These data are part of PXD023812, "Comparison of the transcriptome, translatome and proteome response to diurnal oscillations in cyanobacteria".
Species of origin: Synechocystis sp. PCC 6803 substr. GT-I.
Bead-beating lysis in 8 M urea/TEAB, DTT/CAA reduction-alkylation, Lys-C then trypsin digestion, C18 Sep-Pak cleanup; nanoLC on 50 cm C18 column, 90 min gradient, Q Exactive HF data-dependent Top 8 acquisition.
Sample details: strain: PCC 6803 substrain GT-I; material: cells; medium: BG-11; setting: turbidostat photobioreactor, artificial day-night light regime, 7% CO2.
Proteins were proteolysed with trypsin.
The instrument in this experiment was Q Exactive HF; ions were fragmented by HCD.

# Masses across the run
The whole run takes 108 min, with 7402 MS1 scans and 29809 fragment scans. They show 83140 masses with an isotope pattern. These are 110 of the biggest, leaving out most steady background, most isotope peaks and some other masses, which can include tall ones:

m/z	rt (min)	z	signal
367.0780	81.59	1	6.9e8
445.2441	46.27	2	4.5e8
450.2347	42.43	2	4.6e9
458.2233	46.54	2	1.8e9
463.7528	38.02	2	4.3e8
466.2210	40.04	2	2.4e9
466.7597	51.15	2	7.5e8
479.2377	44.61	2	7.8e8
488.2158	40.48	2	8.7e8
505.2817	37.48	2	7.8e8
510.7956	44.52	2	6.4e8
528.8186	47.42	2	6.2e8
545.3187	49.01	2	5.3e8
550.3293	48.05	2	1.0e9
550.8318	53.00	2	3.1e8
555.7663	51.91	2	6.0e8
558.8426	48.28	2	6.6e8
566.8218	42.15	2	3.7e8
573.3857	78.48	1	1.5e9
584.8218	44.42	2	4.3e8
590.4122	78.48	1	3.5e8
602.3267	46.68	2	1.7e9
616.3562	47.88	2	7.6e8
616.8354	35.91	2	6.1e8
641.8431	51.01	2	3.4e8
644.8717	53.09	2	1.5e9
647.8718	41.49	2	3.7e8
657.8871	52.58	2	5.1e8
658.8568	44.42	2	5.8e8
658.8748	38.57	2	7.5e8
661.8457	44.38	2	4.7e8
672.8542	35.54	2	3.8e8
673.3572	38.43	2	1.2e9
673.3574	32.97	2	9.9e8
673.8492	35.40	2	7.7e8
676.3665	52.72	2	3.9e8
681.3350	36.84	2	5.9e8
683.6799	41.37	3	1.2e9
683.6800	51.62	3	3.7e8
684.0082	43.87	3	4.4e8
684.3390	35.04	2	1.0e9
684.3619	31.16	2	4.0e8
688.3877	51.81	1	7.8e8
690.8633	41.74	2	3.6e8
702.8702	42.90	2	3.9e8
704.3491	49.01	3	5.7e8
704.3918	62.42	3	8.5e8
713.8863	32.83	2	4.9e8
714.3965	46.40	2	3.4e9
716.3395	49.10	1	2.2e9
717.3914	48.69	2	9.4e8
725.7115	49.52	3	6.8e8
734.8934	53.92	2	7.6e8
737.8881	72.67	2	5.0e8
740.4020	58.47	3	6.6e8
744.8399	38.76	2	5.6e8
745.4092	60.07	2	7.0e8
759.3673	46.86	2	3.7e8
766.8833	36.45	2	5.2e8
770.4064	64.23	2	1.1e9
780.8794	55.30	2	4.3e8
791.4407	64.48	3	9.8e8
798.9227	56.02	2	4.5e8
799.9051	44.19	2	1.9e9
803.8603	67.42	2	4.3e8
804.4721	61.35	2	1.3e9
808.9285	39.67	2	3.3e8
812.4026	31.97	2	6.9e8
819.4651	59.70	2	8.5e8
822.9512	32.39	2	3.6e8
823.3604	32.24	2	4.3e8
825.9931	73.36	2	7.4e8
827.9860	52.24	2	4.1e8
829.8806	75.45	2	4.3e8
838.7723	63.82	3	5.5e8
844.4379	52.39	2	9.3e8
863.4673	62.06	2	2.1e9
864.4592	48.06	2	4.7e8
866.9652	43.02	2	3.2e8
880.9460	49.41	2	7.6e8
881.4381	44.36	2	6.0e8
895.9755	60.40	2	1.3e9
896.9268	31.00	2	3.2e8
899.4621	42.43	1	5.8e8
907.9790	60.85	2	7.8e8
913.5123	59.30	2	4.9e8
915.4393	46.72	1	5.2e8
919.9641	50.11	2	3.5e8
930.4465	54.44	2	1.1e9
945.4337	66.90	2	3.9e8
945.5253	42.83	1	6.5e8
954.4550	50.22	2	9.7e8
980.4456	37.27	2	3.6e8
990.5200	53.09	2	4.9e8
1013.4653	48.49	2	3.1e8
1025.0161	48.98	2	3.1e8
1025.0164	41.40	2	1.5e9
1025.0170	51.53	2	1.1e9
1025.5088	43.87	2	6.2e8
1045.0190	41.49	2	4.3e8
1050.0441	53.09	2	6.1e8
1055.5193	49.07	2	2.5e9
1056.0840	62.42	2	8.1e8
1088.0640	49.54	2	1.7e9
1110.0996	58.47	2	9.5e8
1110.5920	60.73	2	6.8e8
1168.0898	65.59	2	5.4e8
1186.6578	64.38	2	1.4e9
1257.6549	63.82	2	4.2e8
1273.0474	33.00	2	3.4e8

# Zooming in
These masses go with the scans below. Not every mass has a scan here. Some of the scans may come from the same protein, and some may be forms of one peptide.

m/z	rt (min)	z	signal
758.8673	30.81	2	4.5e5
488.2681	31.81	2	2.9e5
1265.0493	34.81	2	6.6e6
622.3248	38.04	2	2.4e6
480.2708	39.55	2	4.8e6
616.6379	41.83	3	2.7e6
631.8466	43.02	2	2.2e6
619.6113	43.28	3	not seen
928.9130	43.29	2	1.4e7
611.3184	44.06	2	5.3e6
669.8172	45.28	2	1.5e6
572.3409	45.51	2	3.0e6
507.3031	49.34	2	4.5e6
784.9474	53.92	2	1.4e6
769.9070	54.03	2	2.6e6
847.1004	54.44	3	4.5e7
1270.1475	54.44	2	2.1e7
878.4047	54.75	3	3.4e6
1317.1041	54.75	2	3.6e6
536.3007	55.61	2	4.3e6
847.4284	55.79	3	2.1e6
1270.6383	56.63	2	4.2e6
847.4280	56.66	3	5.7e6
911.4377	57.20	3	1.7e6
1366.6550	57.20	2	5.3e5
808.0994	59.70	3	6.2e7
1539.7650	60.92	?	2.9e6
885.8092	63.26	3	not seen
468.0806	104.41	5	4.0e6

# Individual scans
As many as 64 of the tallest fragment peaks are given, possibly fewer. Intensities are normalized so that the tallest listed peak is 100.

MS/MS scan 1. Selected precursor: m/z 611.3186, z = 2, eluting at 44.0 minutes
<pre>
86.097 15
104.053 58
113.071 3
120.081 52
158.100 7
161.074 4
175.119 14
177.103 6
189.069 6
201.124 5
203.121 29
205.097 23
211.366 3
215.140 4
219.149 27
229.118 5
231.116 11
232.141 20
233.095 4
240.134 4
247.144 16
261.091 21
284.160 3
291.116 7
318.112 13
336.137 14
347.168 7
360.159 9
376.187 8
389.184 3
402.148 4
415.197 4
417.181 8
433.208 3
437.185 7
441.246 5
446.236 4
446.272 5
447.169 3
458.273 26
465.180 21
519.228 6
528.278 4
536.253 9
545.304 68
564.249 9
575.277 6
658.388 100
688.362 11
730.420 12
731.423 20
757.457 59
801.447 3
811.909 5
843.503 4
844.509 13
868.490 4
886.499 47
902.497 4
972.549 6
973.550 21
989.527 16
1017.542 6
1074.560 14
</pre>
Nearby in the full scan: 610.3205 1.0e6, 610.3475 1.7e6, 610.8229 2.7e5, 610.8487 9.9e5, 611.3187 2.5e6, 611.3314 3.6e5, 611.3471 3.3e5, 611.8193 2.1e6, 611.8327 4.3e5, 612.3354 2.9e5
First choice: FGMEVISPSVR
Reliability: 99%
Labelled peaks:
175.119  y1
458.273  y4
545.304  y5
658.388  y6
757.457  y7
886.499  y8
1017.542  y9
1074.560  y10
205.097  b2
336.137  b3
465.180  b4
564.249  b5
441.246  y4-NH3
528.278  y5-NH3
868.490  y8-H2O
447.169  b4-H2O
177.103  a2
437.185  a4
536.253  a5
161.074  internal GM-CO
189.069  internal GM
201.124  internal IS
229.118  internal EV
233.095  internal ME-CO
261.091  internal ME
284.160  internal PSV
318.112  internal GME
360.159  internal MEV
417.181  internal GMEV
86.097  immonium L/I
104.053  immonium M
120.081  immonium F
Looks chimeric with: FVELGQVSAIR, charge 2, m/z 609.85; its peaks: b2 247.144, b3 376.187, y4 446.272, y7 730.420, y8 843.503, y9 972.549

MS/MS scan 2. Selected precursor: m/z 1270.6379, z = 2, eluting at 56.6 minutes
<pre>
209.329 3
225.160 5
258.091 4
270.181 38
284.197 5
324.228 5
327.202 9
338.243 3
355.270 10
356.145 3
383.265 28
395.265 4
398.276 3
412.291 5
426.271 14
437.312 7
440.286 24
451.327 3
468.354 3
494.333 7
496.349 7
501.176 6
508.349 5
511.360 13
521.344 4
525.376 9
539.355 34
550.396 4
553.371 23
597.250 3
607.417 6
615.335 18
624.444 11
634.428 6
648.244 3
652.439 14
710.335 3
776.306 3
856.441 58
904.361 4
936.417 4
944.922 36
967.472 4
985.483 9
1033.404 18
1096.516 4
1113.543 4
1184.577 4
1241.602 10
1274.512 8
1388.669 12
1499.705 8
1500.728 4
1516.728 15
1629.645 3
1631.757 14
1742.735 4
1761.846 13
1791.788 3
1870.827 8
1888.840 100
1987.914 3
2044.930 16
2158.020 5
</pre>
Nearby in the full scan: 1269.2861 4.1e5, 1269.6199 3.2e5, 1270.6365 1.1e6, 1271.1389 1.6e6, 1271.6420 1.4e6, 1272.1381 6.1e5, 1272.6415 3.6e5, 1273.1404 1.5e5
First choice: GLVIIGVPC[Carbamidomethyl]N[Deamidated]QFGAQEPGSPEEIK
Reliability: 99%
Labelled peaks:
615.335  y5
856.441  y8
985.483  y9
1113.543  y10
1184.577  y11
1241.602  y12
1388.669  y13
1516.728  y14
1631.757  y15
1791.788  y16
1888.840  y17
944.922  y17++
1987.914  y18
2044.930  y19
2158.020  y20
270.181  b3
383.265  b4
496.349  b5
553.371  b6
652.439  b7
967.472  y9-H2O
1096.516  y10-NH3
1499.705  y14-NH3
1870.827  y17-H2O
936.417  y17-NH3++
634.428  b7-H2O
355.270  a4
468.354  a5
525.376  a6
624.444  a7
258.091  internal PC[Carbamidomethyl]
284.197  internal IIG
356.145  internal PEE
501.176  internal PC[Carbamidomethyl]N[Deamidated]Q
597.250  internal PGSPEE
648.244  internal PC[Carbamidomethyl]N[Deamidated]QF

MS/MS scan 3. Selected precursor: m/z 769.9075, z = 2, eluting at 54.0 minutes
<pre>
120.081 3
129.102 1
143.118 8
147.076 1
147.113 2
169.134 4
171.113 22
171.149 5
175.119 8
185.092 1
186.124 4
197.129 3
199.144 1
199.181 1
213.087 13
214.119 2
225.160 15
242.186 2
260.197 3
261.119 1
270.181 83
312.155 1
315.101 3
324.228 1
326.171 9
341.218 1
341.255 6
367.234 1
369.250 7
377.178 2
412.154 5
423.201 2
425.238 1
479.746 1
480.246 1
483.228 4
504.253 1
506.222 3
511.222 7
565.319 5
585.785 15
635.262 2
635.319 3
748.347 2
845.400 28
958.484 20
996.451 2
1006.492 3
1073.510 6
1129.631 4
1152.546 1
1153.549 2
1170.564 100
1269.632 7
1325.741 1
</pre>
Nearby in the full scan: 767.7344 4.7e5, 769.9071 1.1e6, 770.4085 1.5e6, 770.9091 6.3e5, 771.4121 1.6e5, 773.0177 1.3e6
First choice: GLVVPDLPLEESDR
Reliability: 99%
Labelled peaks:
175.119  y1
377.178  y3
506.222  y4
635.262  y5
748.347  y6
845.400  y7
423.201  y7++
958.484  y8
479.746  y8++
1073.510  y9
1170.564  y10
585.785  y10++
1269.632  y11
635.319  y11++
171.113  b2
270.181  b3
369.250  b4
1152.546  y10-H2O
143.118  a2
242.186  a3
341.255  a4
169.134  internal VP-CO
171.149  internal VV-CO
185.092  internal PD-CO
197.129  internal VP
199.144  internal VV
213.087  internal PD
312.155  internal VPD
324.228  internal LPL
326.171  internal PDL
425.238  internal VPDL
480.246  y8++ 13C
1153.549  y10-H2O 13C

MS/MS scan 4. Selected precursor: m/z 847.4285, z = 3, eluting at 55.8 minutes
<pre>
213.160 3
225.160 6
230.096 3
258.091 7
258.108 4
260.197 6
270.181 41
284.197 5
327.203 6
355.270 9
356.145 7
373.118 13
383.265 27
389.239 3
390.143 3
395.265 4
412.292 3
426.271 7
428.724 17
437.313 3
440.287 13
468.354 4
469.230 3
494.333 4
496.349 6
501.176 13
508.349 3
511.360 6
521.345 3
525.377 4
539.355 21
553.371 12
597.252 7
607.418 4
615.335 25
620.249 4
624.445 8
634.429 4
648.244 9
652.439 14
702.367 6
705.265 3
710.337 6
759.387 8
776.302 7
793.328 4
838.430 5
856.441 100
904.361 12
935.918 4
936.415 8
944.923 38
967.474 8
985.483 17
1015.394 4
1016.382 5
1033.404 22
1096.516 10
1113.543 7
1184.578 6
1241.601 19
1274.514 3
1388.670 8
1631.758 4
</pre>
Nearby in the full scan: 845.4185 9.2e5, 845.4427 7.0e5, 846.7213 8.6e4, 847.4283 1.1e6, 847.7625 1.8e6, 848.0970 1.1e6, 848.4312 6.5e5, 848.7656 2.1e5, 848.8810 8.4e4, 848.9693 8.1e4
Same neutral mass as scan 2, at another charge. The peaks in common include that scan's y8, y9, y10, y11, y12, y13, y15 and y17++.
First choice: GLVIIGVPC[Carbamidomethyl]N[Deamidated]QFGAQEPGSPEEIK
Reliability: 85%
Competing matches: GLVIIGVPC[Carbamidomethyl]NQ[Deamidated]FGAQEPGSPEEIK, probability 15%
Too few site-determining ions to place the modification firmly.
Labelled peaks under the best match:
260.197  y2
389.239  y3
615.335  y5
702.367  y6
759.387  y7
856.441  y8
428.724  y8++
985.483  y9
1113.543  y10
1184.578  y11
1241.601  y12
1388.670  y13
1631.758  y15
944.923  y17++
270.181  b3
383.265  b4
496.349  b5
553.371  b6
652.439  b7
838.430  y8-H2O
967.474  y9-H2O
1096.516  y10-NH3
935.918  y17-H2O++
936.415  y17-NH3++
634.429  b7-H2O
355.270  a4
468.354  a5
525.377  a6
624.445  a7
213.160  internal LV
230.096  internal PC[Carbamidomethyl]-CO
258.091  internal PC[Carbamidomethyl]
258.108  internal QE
284.197  internal IIG
356.145  internal PEE
373.118  internal PC[Carbamidomethyl]N[Deamidated]
469.230  internal PEEI
501.176  internal PC[Carbamidomethyl]N[Deamidated]Q
597.252  internal PGSPEE
648.244  internal PC[Carbamidomethyl]N[Deamidated]QF
705.265  internal PC[Carbamidomethyl]N[Deamidated]QFG

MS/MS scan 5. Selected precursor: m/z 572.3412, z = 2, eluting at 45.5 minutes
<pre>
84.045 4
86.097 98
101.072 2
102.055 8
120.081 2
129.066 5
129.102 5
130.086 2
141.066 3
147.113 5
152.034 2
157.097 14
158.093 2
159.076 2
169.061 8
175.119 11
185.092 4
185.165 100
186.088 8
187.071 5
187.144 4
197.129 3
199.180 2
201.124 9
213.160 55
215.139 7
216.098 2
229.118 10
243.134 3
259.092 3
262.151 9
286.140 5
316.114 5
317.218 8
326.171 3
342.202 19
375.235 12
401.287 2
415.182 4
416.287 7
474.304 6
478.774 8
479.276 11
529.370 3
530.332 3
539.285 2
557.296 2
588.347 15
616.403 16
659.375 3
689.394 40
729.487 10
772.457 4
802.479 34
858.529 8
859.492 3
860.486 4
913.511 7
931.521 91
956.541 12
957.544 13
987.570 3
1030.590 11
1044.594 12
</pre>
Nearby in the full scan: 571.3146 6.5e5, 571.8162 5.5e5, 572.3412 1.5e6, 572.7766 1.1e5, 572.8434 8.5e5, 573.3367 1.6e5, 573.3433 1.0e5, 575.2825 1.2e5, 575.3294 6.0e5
First choice: IVELTNVLSR
Reliability: 99%
Labelled peaks:
175.119  y1
262.151  y2
375.235  y3
474.304  y4
588.347  y5
689.394  y6
802.479  y7
931.521  y8
1030.590  y9
213.160  b2
342.202  b3
158.093  y1-NH3
913.511  y8-H2O
185.165  a2
187.144  internal LT-CO
197.129  internal LT-H2O
201.124  internal LS
215.139  internal LT
216.098  internal TN
229.118  internal VE
243.134  internal EL
84.045  immonium E-H2O
86.097  immonium L/I
102.055  immonium E
Looks chimeric with: VGEEISIVGIK, charge 2, m/z 572.33; its peaks: y1 147.113, b2 157.097, b3 286.140, y3 317.218, b4 415.182, y4 416.287, y5 529.370, y6 616.403, y7 729.487, y8 858.529, y9 987.570, y10 1044.594

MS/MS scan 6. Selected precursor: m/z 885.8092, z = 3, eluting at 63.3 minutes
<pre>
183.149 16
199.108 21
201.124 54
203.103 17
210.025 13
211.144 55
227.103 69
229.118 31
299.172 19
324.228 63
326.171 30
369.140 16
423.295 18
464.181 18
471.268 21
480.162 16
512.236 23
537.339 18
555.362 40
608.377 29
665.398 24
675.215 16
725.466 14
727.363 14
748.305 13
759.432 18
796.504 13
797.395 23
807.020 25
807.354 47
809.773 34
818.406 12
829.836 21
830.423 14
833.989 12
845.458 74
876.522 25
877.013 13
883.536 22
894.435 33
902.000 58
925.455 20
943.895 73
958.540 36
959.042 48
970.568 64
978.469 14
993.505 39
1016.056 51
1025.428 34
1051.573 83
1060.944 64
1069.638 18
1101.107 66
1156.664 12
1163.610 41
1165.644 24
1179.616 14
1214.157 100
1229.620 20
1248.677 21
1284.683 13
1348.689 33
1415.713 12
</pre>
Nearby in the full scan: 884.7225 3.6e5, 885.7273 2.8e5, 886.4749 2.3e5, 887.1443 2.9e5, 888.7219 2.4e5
First choice: VEPEVADLLGDRIPLLQYYPQAR
Reliability: 99%
Labelled peaks:
471.268  y4
797.395  y6
925.455  y7
1248.677  y10
759.432  y12++
845.458  y14++
902.000  y15++
958.540  y16++
1016.056  y17++
1051.573  y18++
1101.107  y19++
1214.157  y21++
809.773  y21+++
229.118  b2
326.171  b3
201.124  a2
324.228  internal IPL
512.236  internal PEVAD
959.042  y16++ 13C

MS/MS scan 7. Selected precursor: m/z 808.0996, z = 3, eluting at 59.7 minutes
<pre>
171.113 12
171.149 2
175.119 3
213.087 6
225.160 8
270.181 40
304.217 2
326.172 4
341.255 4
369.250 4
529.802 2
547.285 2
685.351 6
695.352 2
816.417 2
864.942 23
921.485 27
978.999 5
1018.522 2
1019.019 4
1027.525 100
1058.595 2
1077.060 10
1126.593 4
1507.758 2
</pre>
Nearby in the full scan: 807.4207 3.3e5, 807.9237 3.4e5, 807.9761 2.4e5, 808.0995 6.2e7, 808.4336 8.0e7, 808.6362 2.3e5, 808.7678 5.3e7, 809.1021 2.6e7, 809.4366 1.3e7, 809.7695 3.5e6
Against scan 3, the neutral mass is about 883.48 Da heavier. The peaks in common include scan 3's b2, b3, b4 and y1. Shifted by that mass, divided by the ion's charge: that scan's y7++ to 864.942 (y15++ here), y8++ to 921.485 (y16++ here), y10++ to 1027.525 (y18++ here), y11++ to 1077.060 (y19++ here).
First choice: GLVVPDLPLEESDRLLEATAER
Reliability: 99%
Labelled peaks:
175.119  y1
547.285  y5
1058.595  y9
529.802  y9++
695.352  y12++
816.417  y14++
864.942  y15++
921.485  y16++
978.999  y17++
1027.525  y18++
1077.060  y19++
1126.593  y20++
171.113  b2
270.181  b3
369.250  b4
1018.522  y18-H2O++
1019.019  y18-NH3++
341.255  a4
213.087  internal PD
326.172  internal PDL

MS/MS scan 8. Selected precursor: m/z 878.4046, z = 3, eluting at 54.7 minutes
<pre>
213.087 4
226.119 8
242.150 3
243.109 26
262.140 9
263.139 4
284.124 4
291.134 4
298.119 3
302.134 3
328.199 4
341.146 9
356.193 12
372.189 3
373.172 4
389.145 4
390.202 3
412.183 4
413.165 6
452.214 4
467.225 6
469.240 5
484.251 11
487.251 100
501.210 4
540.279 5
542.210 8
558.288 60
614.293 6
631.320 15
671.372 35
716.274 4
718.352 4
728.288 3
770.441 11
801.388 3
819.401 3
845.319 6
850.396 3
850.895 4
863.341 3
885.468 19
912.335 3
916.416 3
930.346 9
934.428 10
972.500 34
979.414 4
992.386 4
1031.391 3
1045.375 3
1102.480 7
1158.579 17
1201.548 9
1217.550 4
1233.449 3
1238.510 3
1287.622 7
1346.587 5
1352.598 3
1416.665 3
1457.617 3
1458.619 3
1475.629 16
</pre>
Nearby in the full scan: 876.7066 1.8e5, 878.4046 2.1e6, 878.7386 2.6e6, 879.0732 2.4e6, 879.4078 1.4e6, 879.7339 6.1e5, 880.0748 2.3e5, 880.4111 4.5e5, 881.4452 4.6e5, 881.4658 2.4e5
First choice: GGQLQFSTDPDAEEWSDVIAPQDK
Reliability: 99%
Labelled peaks:
262.140  y2
390.202  y3
487.251  y4
558.288  y5
671.372  y6
770.441  y7
885.468  y8
972.500  y9
1158.579  y10
1287.622  y11
1416.665  y12
850.396  y15++
243.109  b3
356.193  b4
484.251  b5
631.320  b6
718.352  b7
819.401  b8
934.428  b9
1217.550  b12
1346.587  b13
1475.629  b14
372.189  y3-H2O
373.172  y3-NH3
469.240  y4-H2O
540.279  y5-H2O
467.225  b5-NH3
614.293  b6-NH3
801.388  b8-H2O
916.416  b9-H2O
1457.617  b14-H2O
328.199  a4
213.087  internal DP
226.119  internal PQ
242.150  internal QL
284.124  internal PDA
302.134  internal SDV
341.146  internal PQD
389.145  internal WSD
412.183  internal APQD
413.165  internal PDAE
542.210  internal PDAEE
728.288  internal PDAEEW
850.895  y15++ 13C
1458.619  b14-H2O 13C

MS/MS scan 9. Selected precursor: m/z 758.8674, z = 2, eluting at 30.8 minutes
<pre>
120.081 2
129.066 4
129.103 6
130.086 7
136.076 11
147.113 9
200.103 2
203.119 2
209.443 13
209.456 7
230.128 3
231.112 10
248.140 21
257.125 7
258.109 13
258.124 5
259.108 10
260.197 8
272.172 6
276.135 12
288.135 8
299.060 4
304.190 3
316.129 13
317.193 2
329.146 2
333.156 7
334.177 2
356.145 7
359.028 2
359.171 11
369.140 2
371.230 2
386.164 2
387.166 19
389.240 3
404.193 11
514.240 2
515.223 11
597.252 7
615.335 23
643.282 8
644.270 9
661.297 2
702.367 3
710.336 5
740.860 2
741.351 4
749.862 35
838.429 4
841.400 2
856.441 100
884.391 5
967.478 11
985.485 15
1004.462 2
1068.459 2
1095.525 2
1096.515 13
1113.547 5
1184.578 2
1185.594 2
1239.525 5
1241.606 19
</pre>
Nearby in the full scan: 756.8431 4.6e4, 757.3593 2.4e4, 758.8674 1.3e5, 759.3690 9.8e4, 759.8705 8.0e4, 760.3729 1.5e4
Relative to scan 2, the neutral mass is about 1023.54 Da lighter. Shared peaks include scan 2's y5, y8, y9, y10, y11 and y12.
First choice: QFGAQEPGSPEEIK
Reliability: 99%
Labelled peaks:
147.113  y1
260.197  y2
389.240  y3
615.335  y5
702.367  y6
856.441  y8
985.485  y9
1113.547  y10
1184.578  y11
1241.606  y12
276.135  b2
333.156  b3
404.193  b4
661.297  b6
129.103  y1-H2O
130.086  y1-NH3
371.230  y3-H2O
838.429  y8-H2O
967.478  y9-H2O
1095.525  y10-H2O
1096.515  y10-NH3
258.124  b2-H2O
259.108  b2-NH3
316.129  b3-NH3
387.166  b4-NH3
514.240  b5-H2O
515.223  b5-NH3
643.282  b6-H2O
644.270  b6-NH3
884.391  b9-H2O
1239.525  b12-H2O
248.140  a2
749.862  prec-H2O++
129.066  internal GA
200.103  internal AQ
257.125  internal GAQ
258.109  internal QE
329.146  internal AQE
356.145  internal PEE
386.164  internal GAQE
597.252  internal PGSPEE
120.081  immonium F

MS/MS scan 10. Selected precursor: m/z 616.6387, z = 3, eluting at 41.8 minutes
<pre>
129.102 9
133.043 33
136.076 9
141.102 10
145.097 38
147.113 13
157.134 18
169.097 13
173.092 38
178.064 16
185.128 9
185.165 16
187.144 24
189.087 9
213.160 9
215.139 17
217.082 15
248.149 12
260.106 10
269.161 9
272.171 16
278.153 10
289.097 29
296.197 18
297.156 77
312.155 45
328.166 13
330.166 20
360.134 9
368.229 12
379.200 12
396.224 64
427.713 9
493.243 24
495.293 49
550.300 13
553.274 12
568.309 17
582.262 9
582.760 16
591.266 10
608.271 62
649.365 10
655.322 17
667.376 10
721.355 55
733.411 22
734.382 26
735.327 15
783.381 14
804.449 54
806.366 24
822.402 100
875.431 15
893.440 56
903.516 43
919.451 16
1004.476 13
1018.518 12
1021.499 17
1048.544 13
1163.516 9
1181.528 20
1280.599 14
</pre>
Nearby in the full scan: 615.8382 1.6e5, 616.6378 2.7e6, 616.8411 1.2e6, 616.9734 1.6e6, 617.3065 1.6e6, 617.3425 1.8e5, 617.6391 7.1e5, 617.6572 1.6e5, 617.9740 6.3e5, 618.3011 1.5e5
First choice: ATPAQVVC[Carbamidomethyl]QATIDNTMK
Reliability: 99%
Labelled peaks:
147.113  y1
278.153  y2
379.200  y3
493.243  y4
608.271  y5
721.355  y6
822.402  y7
893.440  y8
1021.499  y9
1181.528  y10
591.266  y10++
1280.599  y11
173.092  b2
568.309  b6
667.376  b7
129.102  y1-H2O
875.431  y8-H2O
1004.476  y9-NH3
1163.516  y10-H2O
582.262  y10-H2O++
582.760  y10-NH3++
550.300  b6-H2O
649.365  b7-H2O
145.097  a2
141.102  internal PA-CO
169.097  internal PA
187.144  internal TI-CO
215.139  internal TI
260.106  internal VC[Carbamidomethyl]
289.097  internal C[Carbamidomethyl]Q
297.156  internal PAQ
312.155  internal TID-H2O
330.166  internal TID
360.134  internal C[Carbamidomethyl]QA
396.224  internal PAQV
495.293  internal PAQVV
655.322  internal PAQVVC[Carbamidomethyl]
133.043  immonium C(cam)

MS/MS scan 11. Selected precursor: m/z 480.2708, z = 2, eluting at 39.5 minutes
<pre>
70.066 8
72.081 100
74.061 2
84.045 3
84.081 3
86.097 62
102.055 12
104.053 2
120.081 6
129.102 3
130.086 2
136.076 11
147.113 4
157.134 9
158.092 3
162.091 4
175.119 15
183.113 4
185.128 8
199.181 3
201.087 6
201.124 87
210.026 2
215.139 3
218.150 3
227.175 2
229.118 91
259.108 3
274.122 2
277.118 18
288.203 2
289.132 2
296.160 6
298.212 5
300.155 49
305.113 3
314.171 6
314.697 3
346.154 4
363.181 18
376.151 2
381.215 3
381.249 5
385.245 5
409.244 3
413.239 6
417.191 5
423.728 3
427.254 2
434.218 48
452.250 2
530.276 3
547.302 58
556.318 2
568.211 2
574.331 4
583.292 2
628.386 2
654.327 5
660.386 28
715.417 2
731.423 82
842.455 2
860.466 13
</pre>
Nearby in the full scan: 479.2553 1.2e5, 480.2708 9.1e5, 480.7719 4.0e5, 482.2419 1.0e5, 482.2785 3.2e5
First choice: VEALLAGMR
Reliability: 99%
Labelled peaks:
175.119  y1
363.181  y3
434.218  y4
547.302  y5
660.386  y6
731.423  y7
860.466  y8
229.118  b2
300.155  b3
413.239  b4
158.092  y1-NH3
289.132  y2-NH3
346.154  y3-NH3
417.191  y4-NH3
530.276  y5-NH3
842.455  y8-H2O
201.124  a2
385.245  a4
157.134  internal AL-CO
185.128  internal AL
199.181  internal LL-CO
201.087  internal EA
227.175  internal LL
296.160  internal EAL-H2O
298.212  internal ALL
314.171  internal EAL
427.254  internal EALL
72.081  immonium V
84.045  immonium E-H2O
86.097  immonium L/I
102.055  immonium E
104.053  immonium M

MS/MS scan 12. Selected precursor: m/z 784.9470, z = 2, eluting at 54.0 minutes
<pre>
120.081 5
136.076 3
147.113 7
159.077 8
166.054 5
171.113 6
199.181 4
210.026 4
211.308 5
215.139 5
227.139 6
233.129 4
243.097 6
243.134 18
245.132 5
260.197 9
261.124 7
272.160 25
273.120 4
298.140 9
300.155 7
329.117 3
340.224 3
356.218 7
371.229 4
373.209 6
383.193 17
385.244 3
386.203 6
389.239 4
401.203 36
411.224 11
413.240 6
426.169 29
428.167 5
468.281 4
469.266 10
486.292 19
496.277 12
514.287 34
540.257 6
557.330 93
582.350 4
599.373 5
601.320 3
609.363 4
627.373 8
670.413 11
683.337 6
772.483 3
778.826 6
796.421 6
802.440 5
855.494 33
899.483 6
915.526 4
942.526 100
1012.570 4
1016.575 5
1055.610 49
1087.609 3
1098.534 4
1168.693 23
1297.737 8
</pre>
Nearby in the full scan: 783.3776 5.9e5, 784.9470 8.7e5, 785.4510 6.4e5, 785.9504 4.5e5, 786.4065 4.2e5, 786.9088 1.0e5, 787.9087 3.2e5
First choice: TGLELISGQIPAELK
Reliability: 95%
Labelled peaks:
147.113  y1
260.197  y2
389.239  y3
557.330  y5
670.413  y6
855.494  y8
942.526  y9
1055.610  y10
1168.693  y11
1297.737  y12
159.077  b2
272.160  b3
401.203  b4
514.287  b5
627.373  b6
899.483  b9
1012.570  b10
371.229  y3-H2O
383.193  b4-H2O
496.277  b5-H2O
609.363  b6-H2O
373.209  a4
486.292  a5
599.373  a6
171.113  internal GL
215.139  internal LE-CO
243.134  internal LE
273.120  internal SGQ
298.140  internal PAE
300.155  internal GLE
356.218  internal LEL
386.203  internal ISGQ
411.224  internal IPAE
413.240  internal GLEL

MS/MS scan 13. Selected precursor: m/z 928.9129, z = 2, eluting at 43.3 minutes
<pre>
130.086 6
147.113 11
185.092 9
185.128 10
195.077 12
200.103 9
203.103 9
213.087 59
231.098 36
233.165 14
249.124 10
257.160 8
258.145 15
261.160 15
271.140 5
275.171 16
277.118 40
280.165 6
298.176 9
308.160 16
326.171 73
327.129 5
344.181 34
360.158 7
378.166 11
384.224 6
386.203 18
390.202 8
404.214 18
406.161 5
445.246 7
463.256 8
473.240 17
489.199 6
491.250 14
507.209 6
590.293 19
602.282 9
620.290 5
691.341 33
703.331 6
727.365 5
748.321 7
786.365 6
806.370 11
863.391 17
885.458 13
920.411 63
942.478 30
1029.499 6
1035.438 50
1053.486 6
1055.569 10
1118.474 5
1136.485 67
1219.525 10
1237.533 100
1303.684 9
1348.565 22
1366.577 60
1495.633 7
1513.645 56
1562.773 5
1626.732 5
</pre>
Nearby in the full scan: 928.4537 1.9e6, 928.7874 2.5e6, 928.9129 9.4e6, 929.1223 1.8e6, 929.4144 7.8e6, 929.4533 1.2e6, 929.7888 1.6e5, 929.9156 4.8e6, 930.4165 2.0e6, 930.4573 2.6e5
First choice: ETIFETTDGGDTWEQK
Reliability: 99%
Labelled peaks:
147.113  y1
275.171  y2
404.214  y3
590.293  y4
691.341  y5
806.370  y6
863.391  y7
920.411  y8
1035.438  y9
1136.485  y10
1237.533  y11
1366.577  y12
1513.645  y13
1626.732  y14
231.098  b2
344.181  b3
491.250  b4
620.290  b5
130.086  y1-NH3
257.160  y2-H2O
258.145  y2-NH3
386.203  y3-H2O
1118.474  y10-H2O
1219.525  y11-H2O
1348.565  y12-H2O
1495.633  y13-H2O
748.321  y13-H2O++
213.087  b2-H2O
326.171  b3-H2O
473.240  b4-H2O
602.282  b5-H2O
703.331  b6-H2O
203.103  a2
463.256  a4
233.165  internal IF-CO
249.124  internal FE-CO
261.160  internal IF
277.118  internal FE
360.158  internal FET-H2O
378.166  internal FET
390.202  internal IFE
Looks chimeric with: IAAQVEDPDNPAC[Carbamidomethyl]VTFIGPGGAGHYVK, charge 3, m/z 928.45; its peaks: b2 185.128, b4 384.224, b7 727.365, y9 885.458, y10 942.478, b10 1053.486, y11 1055.569, y13 1303.684, y15 1562.773

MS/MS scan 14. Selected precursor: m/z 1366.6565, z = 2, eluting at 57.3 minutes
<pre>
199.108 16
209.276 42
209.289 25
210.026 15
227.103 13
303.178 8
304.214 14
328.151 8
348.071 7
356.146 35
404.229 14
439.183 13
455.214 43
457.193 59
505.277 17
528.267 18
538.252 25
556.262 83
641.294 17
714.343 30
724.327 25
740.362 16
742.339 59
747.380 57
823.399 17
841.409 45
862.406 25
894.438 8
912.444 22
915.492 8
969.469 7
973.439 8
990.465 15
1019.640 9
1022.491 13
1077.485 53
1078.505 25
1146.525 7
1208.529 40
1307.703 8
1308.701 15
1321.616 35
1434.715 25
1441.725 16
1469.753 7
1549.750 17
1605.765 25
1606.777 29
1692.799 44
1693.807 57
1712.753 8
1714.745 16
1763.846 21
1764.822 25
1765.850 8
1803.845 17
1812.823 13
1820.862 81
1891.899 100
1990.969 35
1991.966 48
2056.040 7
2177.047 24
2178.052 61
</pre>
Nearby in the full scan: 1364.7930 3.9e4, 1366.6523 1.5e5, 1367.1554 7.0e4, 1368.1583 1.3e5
First choice: TPEEVWVAGASGNLLMSQDGGQTWAK
Reliability: 99%
Labelled peaks:
404.229  y3
505.277  y4
747.380  y7
862.406  y8
990.465  y9
1208.529  y11
1321.616  y12
1434.715  y13
1605.765  y15
1692.799  y16
1763.846  y17
1820.862  y18
1891.899  y19
1990.969  y20
2177.047  y21
199.108  b2
328.151  b3
457.193  b4
556.262  b5
742.339  b6
841.409  b7
912.444  b8
969.469  b9
973.439  y9-NH3
1803.845  y18-NH3
439.183  b4-H2O
538.252  b5-H2O
724.327  b6-H2O
823.399  b7-H2O
894.438  b8-H2O
1022.491  b10-H2O
528.267  a5
714.343  a6
227.103  internal PE
356.146  internal PEE
455.214  internal PEEV
641.294  internal PEEVW
740.362  internal PEEVWV
1606.777  y15 13C
1693.807  y16 13C
1991.966  y20 13C

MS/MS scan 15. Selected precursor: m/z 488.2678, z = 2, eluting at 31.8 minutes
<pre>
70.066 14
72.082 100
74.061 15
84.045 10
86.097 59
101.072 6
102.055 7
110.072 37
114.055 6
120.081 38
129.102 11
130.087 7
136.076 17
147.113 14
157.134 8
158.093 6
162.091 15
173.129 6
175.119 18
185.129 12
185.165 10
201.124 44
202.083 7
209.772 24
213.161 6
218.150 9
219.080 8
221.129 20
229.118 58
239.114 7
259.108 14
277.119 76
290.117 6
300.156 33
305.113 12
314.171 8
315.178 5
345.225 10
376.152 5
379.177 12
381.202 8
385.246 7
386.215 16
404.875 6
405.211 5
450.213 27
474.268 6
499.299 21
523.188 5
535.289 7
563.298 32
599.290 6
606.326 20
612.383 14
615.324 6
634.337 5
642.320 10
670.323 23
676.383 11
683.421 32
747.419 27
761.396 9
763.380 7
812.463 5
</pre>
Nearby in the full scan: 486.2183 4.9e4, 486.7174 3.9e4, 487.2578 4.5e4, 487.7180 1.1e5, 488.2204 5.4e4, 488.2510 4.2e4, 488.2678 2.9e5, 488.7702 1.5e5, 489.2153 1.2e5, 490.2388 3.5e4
Against scan 11, the neutral mass is about 15.99 Da heavier. The peaks in common include that scan's b2, b3 and y1. Shifted by that mass: that scan's y3 to 379.177, y4 to 450.213, y5 to 563.298, y6 to 676.383, y7 to 747.419.
First choice: VEALLAGM[Oxidation]R
Reliability: 99%
Labelled peaks:
175.119  y1
379.177  y3
450.213  y4
563.298  y5
676.383  y6
747.419  y7
229.118  b2
300.156  b3
158.093  y1-NH3
315.178  y3-CH4SO
386.215  y4-CH4SO
499.299  y5-CH4SO
612.383  y6-CH4SO
683.421  y7-CH4SO
812.463  y8-CH4SO
201.124  a2
314.171  internal EAL
72.082  immonium V
84.045  immonium E-H2O
86.097  immonium L/I
102.055  immonium E

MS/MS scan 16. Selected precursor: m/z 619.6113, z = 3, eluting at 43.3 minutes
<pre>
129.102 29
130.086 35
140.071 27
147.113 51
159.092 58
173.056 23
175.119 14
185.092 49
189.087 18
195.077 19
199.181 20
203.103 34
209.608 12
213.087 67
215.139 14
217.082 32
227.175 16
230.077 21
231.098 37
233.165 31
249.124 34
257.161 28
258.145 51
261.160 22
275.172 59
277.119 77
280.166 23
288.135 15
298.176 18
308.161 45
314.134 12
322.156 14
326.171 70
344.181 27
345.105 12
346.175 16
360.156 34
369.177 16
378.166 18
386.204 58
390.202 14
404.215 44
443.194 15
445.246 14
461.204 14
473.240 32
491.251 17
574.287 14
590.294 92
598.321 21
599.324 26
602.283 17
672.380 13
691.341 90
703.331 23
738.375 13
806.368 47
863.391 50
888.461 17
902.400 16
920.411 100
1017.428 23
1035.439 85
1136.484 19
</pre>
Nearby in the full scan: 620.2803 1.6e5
Same neutral mass as scan 13, in a different charge state and at about the same time. The peaks in common include scan 13's y3, y4, y5, y6, y7, y8, y9 and y10.
First choice: ETIFETTDGGDTWEQK
Reliability: 99%
Labelled peaks:
147.113  y1
275.172  y2
404.215  y3
590.294  y4
691.341  y5
346.175  y5++
806.368  y6
863.391  y7
920.411  y8
1035.439  y9
1136.484  y10
231.098  b2
344.181  b3
491.251  b4
129.102  y1-H2O
130.086  y1-NH3
257.161  y2-H2O
258.145  y2-NH3
386.204  y3-H2O
902.400  y8-H2O
1017.428  y9-H2O
213.087  b2-H2O
326.171  b3-H2O
473.240  b4-H2O
602.283  b5-H2O
703.331  b6-H2O
203.103  a2
173.056  internal DG
189.087  internal TD-CO
215.139  internal TI
217.082  internal TD
230.077  internal DGG
233.165  internal IF-CO
249.124  internal FE-CO
261.160  internal IF
277.119  internal FE
288.135  internal TW
345.105  internal DGGD
360.156  internal FET-H2O
378.166  internal FET
390.202  internal IFE
159.092  immonium W

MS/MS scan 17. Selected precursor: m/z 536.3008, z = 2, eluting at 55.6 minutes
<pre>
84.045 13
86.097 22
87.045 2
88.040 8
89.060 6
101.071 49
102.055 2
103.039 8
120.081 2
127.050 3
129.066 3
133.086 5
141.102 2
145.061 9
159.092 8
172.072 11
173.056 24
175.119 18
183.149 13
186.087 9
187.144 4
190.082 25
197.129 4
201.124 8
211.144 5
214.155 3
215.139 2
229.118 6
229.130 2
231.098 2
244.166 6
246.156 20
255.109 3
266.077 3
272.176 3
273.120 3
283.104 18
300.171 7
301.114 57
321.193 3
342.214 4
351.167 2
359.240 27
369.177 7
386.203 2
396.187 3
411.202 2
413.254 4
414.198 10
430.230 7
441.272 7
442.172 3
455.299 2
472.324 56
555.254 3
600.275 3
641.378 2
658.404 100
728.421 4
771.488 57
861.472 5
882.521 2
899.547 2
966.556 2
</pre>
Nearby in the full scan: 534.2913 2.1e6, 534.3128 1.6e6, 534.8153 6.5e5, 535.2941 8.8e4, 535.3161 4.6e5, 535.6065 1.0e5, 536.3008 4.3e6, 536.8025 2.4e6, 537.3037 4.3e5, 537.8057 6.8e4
First choice: DGQLWLLAR
Reliability: 99%
Labelled peaks:
175.119  y1
246.156  y2
359.240  y3
472.324  y4
658.404  y5
771.488  y6
899.547  y7
173.056  b2
301.114  b3
414.198  b4
600.275  b5
229.130  y2-NH3
342.214  y3-NH3
455.299  y4-NH3
641.378  y5-NH3
321.193  y5-NH3++
882.521  y7-NH3
283.104  b3-H2O
396.187  b4-H2O
88.040  a1
145.061  a2
273.120  a3
386.203  a4
186.087  internal GQ
272.176  internal LW-CO
300.171  internal LW
413.254  internal LWL
84.045  immonium Q-NH3
86.097  immonium L/I
101.071  immonium Q
159.092  immonium W

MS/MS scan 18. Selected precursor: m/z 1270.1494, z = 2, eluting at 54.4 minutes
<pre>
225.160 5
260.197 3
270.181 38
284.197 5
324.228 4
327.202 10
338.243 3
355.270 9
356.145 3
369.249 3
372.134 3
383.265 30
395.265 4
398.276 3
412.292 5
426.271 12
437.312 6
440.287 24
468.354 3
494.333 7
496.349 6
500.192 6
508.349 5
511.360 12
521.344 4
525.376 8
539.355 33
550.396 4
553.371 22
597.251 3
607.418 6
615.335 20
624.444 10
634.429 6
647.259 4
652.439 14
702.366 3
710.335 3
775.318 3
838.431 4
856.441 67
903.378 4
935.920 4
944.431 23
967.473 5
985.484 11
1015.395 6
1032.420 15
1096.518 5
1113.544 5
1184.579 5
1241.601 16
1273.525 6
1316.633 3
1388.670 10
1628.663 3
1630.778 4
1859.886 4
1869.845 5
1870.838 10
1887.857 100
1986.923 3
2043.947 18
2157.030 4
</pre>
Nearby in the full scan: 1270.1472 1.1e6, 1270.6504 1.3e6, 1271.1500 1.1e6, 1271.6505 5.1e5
Compared with scan 2, this peptide measures about 0.98 Da lighter. Shared peaks include scan 2's b7, y5, y8, y9, y10, y11, y12 and y13. Moved by the same mass, divided by the ion's charge: scan 2's y15 to 1630.778, y17 to 1887.857, y17++ to 944.431, y18 to 1986.923, y19 to 2043.947.
First choice: GLVIIGVPC[Carbamidomethyl]NQFGAQEPGSPEEIK
Reliability: 99%
Labelled peaks:
260.197  y2
615.335  y5
702.366  y6
856.441  y8
985.484  y9
1113.544  y10
1184.579  y11
1241.601  y12
1388.670  y13
1630.778  y15
1887.857  y17
944.431  y17++
1986.923  y18
2043.947  y19
2157.030  y20
270.181  b3
383.265  b4
496.349  b5
553.371  b6
652.439  b7
838.431  y8-H2O
967.473  y9-H2O
1096.518  y10-NH3
1869.845  y17-H2O
1870.838  y17-NH3
935.920  y17-NH3++
634.429  b7-H2O
355.270  a4
468.354  a5
525.376  a6
624.444  a7
284.197  internal IIG
356.145  internal PEE
372.134  internal PC[Carbamidomethyl]N
500.192  internal PC[Carbamidomethyl]NQ
597.251  internal PGSPEE
647.259  internal PC[Carbamidomethyl]NQF

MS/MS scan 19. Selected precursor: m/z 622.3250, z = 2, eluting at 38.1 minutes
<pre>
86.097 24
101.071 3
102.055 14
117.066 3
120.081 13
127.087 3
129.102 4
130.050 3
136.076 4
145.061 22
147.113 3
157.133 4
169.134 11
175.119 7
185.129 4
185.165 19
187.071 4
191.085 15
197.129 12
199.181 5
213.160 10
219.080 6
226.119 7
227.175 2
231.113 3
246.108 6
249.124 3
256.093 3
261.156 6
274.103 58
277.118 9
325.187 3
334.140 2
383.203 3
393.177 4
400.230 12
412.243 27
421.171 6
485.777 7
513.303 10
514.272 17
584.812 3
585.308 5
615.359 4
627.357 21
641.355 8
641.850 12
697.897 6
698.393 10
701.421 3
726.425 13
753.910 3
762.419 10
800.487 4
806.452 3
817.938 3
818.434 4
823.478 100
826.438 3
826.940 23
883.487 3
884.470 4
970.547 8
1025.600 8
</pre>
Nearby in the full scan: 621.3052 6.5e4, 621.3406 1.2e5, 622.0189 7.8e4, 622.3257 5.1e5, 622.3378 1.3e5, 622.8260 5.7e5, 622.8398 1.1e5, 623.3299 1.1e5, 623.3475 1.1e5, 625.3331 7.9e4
First choice: SGEFPVINPQR
Reliability: 99%
Labelled peaks:
175.119  y1
400.230  y3
514.272  y4
627.357  y5
726.425  y6
823.478  y7
412.243  y7++
970.547  y8
485.777  y8++
145.061  b2
274.103  b3
421.171  b4
383.203  y3-NH3
806.452  y7-NH3
256.093  b3-H2O
117.066  a2
246.108  a3
393.177  a4
169.134  internal PV-CO
185.165  internal VI-CO
187.071  internal GE
197.129  internal PV
213.160  internal VI
226.119  internal PQ
249.124  internal EF-CO
277.118  internal EF
325.187  internal INP
334.140  internal GEF
86.097  immonium L/I
101.071  immonium Q
102.055  immonium E
120.081  immonium F

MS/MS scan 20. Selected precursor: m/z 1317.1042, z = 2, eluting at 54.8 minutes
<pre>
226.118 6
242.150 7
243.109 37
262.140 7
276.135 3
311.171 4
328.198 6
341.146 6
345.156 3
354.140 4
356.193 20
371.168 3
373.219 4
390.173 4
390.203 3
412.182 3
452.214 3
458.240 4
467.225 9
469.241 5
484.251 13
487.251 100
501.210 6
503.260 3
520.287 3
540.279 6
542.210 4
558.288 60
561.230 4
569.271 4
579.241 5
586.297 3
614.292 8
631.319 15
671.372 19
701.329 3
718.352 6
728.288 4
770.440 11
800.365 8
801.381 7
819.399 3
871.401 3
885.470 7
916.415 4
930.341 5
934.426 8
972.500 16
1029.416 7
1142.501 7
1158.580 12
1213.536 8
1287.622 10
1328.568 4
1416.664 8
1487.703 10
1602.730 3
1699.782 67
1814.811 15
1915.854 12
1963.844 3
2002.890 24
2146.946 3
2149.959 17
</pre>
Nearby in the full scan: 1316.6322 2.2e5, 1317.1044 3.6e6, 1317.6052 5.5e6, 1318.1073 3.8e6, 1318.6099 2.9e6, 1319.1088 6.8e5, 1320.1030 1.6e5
Same neutral mass as scan 8, in a different charge state and at about the same time. Shared peaks include that scan's y5, y6, y7, y8, y9, y10, y11 and y12.
First choice: GGQLQFSTDPDAEEWSDVIAPQDK
Reliability: 99%
Labelled peaks:
262.140  y2
390.203  y3
487.251  y4
558.288  y5
671.372  y6
770.440  y7
885.470  y8
972.500  y9
1158.580  y10
1287.622  y11
1416.664  y12
1487.703  y13
1602.730  y14
1699.782  y15
1814.811  y16
1915.854  y17
2002.890  y18
2149.959  y19
243.109  b3
356.193  b4
484.251  b5
631.319  b6
718.352  b7
819.399  b8
934.426  b9
2146.946  b20
469.241  y4-H2O
540.279  y5-H2O
467.225  b5-NH3
614.292  b6-NH3
701.329  b7-NH3
916.415  b9-H2O
1328.568  b13-H2O
328.198  a4
226.118  internal PQ
242.150  internal QL
276.135  internal QF
341.146  internal PQD
412.182  internal APQD
542.210  internal PDAEE
728.288  internal PDAEEW

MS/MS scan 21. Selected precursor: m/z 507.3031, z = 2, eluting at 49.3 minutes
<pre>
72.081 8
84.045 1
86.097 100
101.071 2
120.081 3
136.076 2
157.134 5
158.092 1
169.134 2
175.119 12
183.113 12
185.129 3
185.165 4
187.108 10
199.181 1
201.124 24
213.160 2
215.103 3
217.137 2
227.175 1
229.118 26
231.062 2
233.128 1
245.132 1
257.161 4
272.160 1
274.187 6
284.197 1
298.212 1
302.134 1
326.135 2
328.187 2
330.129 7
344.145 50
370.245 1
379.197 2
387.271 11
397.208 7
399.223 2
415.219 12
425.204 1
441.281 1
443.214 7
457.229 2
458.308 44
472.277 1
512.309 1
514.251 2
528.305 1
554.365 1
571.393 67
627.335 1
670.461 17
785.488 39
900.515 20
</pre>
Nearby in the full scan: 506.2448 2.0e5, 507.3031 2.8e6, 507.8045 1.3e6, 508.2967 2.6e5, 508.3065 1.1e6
First choice: LDDVLAIVR
Reliability: 99%
Labelled peaks:
175.119  y1
274.187  y2
387.271  y3
458.308  y4
571.393  y5
670.461  y6
785.488  y7
900.515  y8
229.118  b2
344.145  b3
443.214  b4
627.335  b6
158.092  y1-NH3
257.161  y2-NH3
370.245  y3-NH3
441.281  y4-NH3
554.365  y5-NH3
326.135  b3-H2O
425.204  b4-H2O
201.124  a2
415.219  a4
157.134  internal LA-CO
185.129  internal LA
185.165  internal VL-CO
187.108  internal DV-CO
213.160  internal VL
215.103  internal DV
231.062  internal DD
284.197  internal VLA
298.212  internal LAI
328.187  internal DVL
330.129  internal DDV
399.223  internal DVLA
72.081  immonium V
86.097  immonium L/I

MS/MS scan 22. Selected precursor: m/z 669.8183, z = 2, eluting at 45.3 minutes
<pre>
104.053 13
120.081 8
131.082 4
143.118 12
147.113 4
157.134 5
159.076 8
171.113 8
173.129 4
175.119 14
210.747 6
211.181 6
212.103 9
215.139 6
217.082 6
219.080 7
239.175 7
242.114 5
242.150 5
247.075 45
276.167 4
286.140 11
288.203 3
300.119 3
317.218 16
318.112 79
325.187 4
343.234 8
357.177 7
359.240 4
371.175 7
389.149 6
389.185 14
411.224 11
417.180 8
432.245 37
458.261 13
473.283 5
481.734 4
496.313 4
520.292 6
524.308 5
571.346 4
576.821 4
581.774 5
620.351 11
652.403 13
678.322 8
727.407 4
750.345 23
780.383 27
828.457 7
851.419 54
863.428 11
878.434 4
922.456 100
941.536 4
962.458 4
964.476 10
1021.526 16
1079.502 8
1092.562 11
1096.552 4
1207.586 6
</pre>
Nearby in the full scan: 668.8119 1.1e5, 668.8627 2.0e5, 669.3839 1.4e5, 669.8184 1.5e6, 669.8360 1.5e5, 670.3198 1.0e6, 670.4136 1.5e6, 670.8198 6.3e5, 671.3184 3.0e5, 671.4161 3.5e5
First choice: MN[Deamidated]AVAAC[Carbamidomethyl]FNALR
Reliability: 99%
Labelled peaks:
175.119  y1
288.203  y2
359.240  y3
473.283  y4
620.351  y5
780.383  y6
851.419  y7
922.456  y8
1021.526  y9
1092.562  y10
1207.586  y11
247.075  b2
318.112  b3
417.180  b4
219.080  a2
389.185  a4
143.118  internal AV-CO
171.113  internal AV
242.150  internal AVA
286.140  internal N[Deamidated]AV
357.177  internal N[Deamidated]AVA
104.053  immonium M
120.081  immonium F

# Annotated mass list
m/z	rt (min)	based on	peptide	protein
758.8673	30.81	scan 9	QFGAQEPGSPEEIK	gpx2
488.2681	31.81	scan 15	VEALLAGM[Oxidation]R	trpA
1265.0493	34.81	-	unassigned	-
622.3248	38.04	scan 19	SGEFPVINPQR	Slr1648 protein (P74370)
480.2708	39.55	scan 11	VEALLAGMR	trpA
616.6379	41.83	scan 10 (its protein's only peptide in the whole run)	ATPAQVVC[Carbamidomethyl]QATIDNTMK	Sll0167 protein (Q55561) (rests on one peptide)
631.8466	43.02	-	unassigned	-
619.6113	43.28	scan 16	ETIFETTDGGDTWEQK	ycf48
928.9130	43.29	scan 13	ETIFETTDGGDTWEQK	ycf48
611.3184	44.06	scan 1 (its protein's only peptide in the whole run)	FGMEVISPSVR	Slr1541 protein (P73425) (rests on one peptide)
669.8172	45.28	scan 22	MN[Deamidated]AVAAC[Carbamidomethyl]FNALR	trpA
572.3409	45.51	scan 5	IVELTNVLSR	Slr1648 protein (P74370)
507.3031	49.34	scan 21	LDDVLAIVR	trpA
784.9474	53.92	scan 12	TGLELISGQIPAELK	Slr1648 protein (P74370)
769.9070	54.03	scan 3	GLVVPDLPLEESDR	trpA
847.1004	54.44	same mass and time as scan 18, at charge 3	GLVIIGVPC[Carbamidomethyl]NQFGAQEPGSPEEIK	gpx2
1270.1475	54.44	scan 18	GLVIIGVPC[Carbamidomethyl]NQFGAQEPGSPEEIK	gpx2
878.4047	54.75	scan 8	GGQLQFSTDPDAEEWSDVIAPQDK	ycf48
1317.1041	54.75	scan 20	GGQLQFSTDPDAEEWSDVIAPQDK	ycf48
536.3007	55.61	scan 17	DGQLWLLAR	ycf48
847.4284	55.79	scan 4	GLVIIGVPC[Carbamidomethyl]N[Deamidated]QFGAQEPGSPEEIK (site uncertain)	gpx2
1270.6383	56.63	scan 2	GLVIIGVPC[Carbamidomethyl]N[Deamidated]QFGAQEPGSPEEIK	gpx2
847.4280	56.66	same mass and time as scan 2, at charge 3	GLVIIGVPC[Carbamidomethyl]N[Deamidated]QFGAQEPGSPEEIK	gpx2
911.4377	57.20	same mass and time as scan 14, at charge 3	TPEEVWVAGASGNLLMSQDGGQTWAK	ycf48
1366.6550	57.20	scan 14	TPEEVWVAGASGNLLMSQDGGQTWAK	ycf48
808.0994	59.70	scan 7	GLVVPDLPLEESDRLLEATAER	trpA
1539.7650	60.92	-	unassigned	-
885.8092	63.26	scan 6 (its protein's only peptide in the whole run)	VEPEVADLLGDRIPLLQYYPQAR	Sll1489 protein (P74601) (rests on one peptide)
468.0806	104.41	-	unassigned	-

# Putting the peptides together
- Scans 2, 4, 9 and 18: 2 peptides of Hydroperoxy fatty acid reductase Gpx2 (gpx2, P73824). These scans cover residues 54-77 of its 154 residues.
- Scans 3, 7, 11, 15, 21 and 22: 5 peptides of Tryptophan synthase alpha chain (trpA, P77960). These scans cover residues 1-12, 78-86, 124-145 and 192-200 of its 264 residues.
- Scans 5, 12 and 19: 3 peptides of Slr1648 protein (slr1648, P74370). These scans cover residues 24-38 and 348-368 of its 480 residues.
- Scans 8, 13, 14, 16, 17 and 20: 4 peptides of Photosystem II assembly lipoprotein Ycf48 (ycf48, P73069). These scans cover residues 70-85, 229-261 and 273-298 of its 342 residues.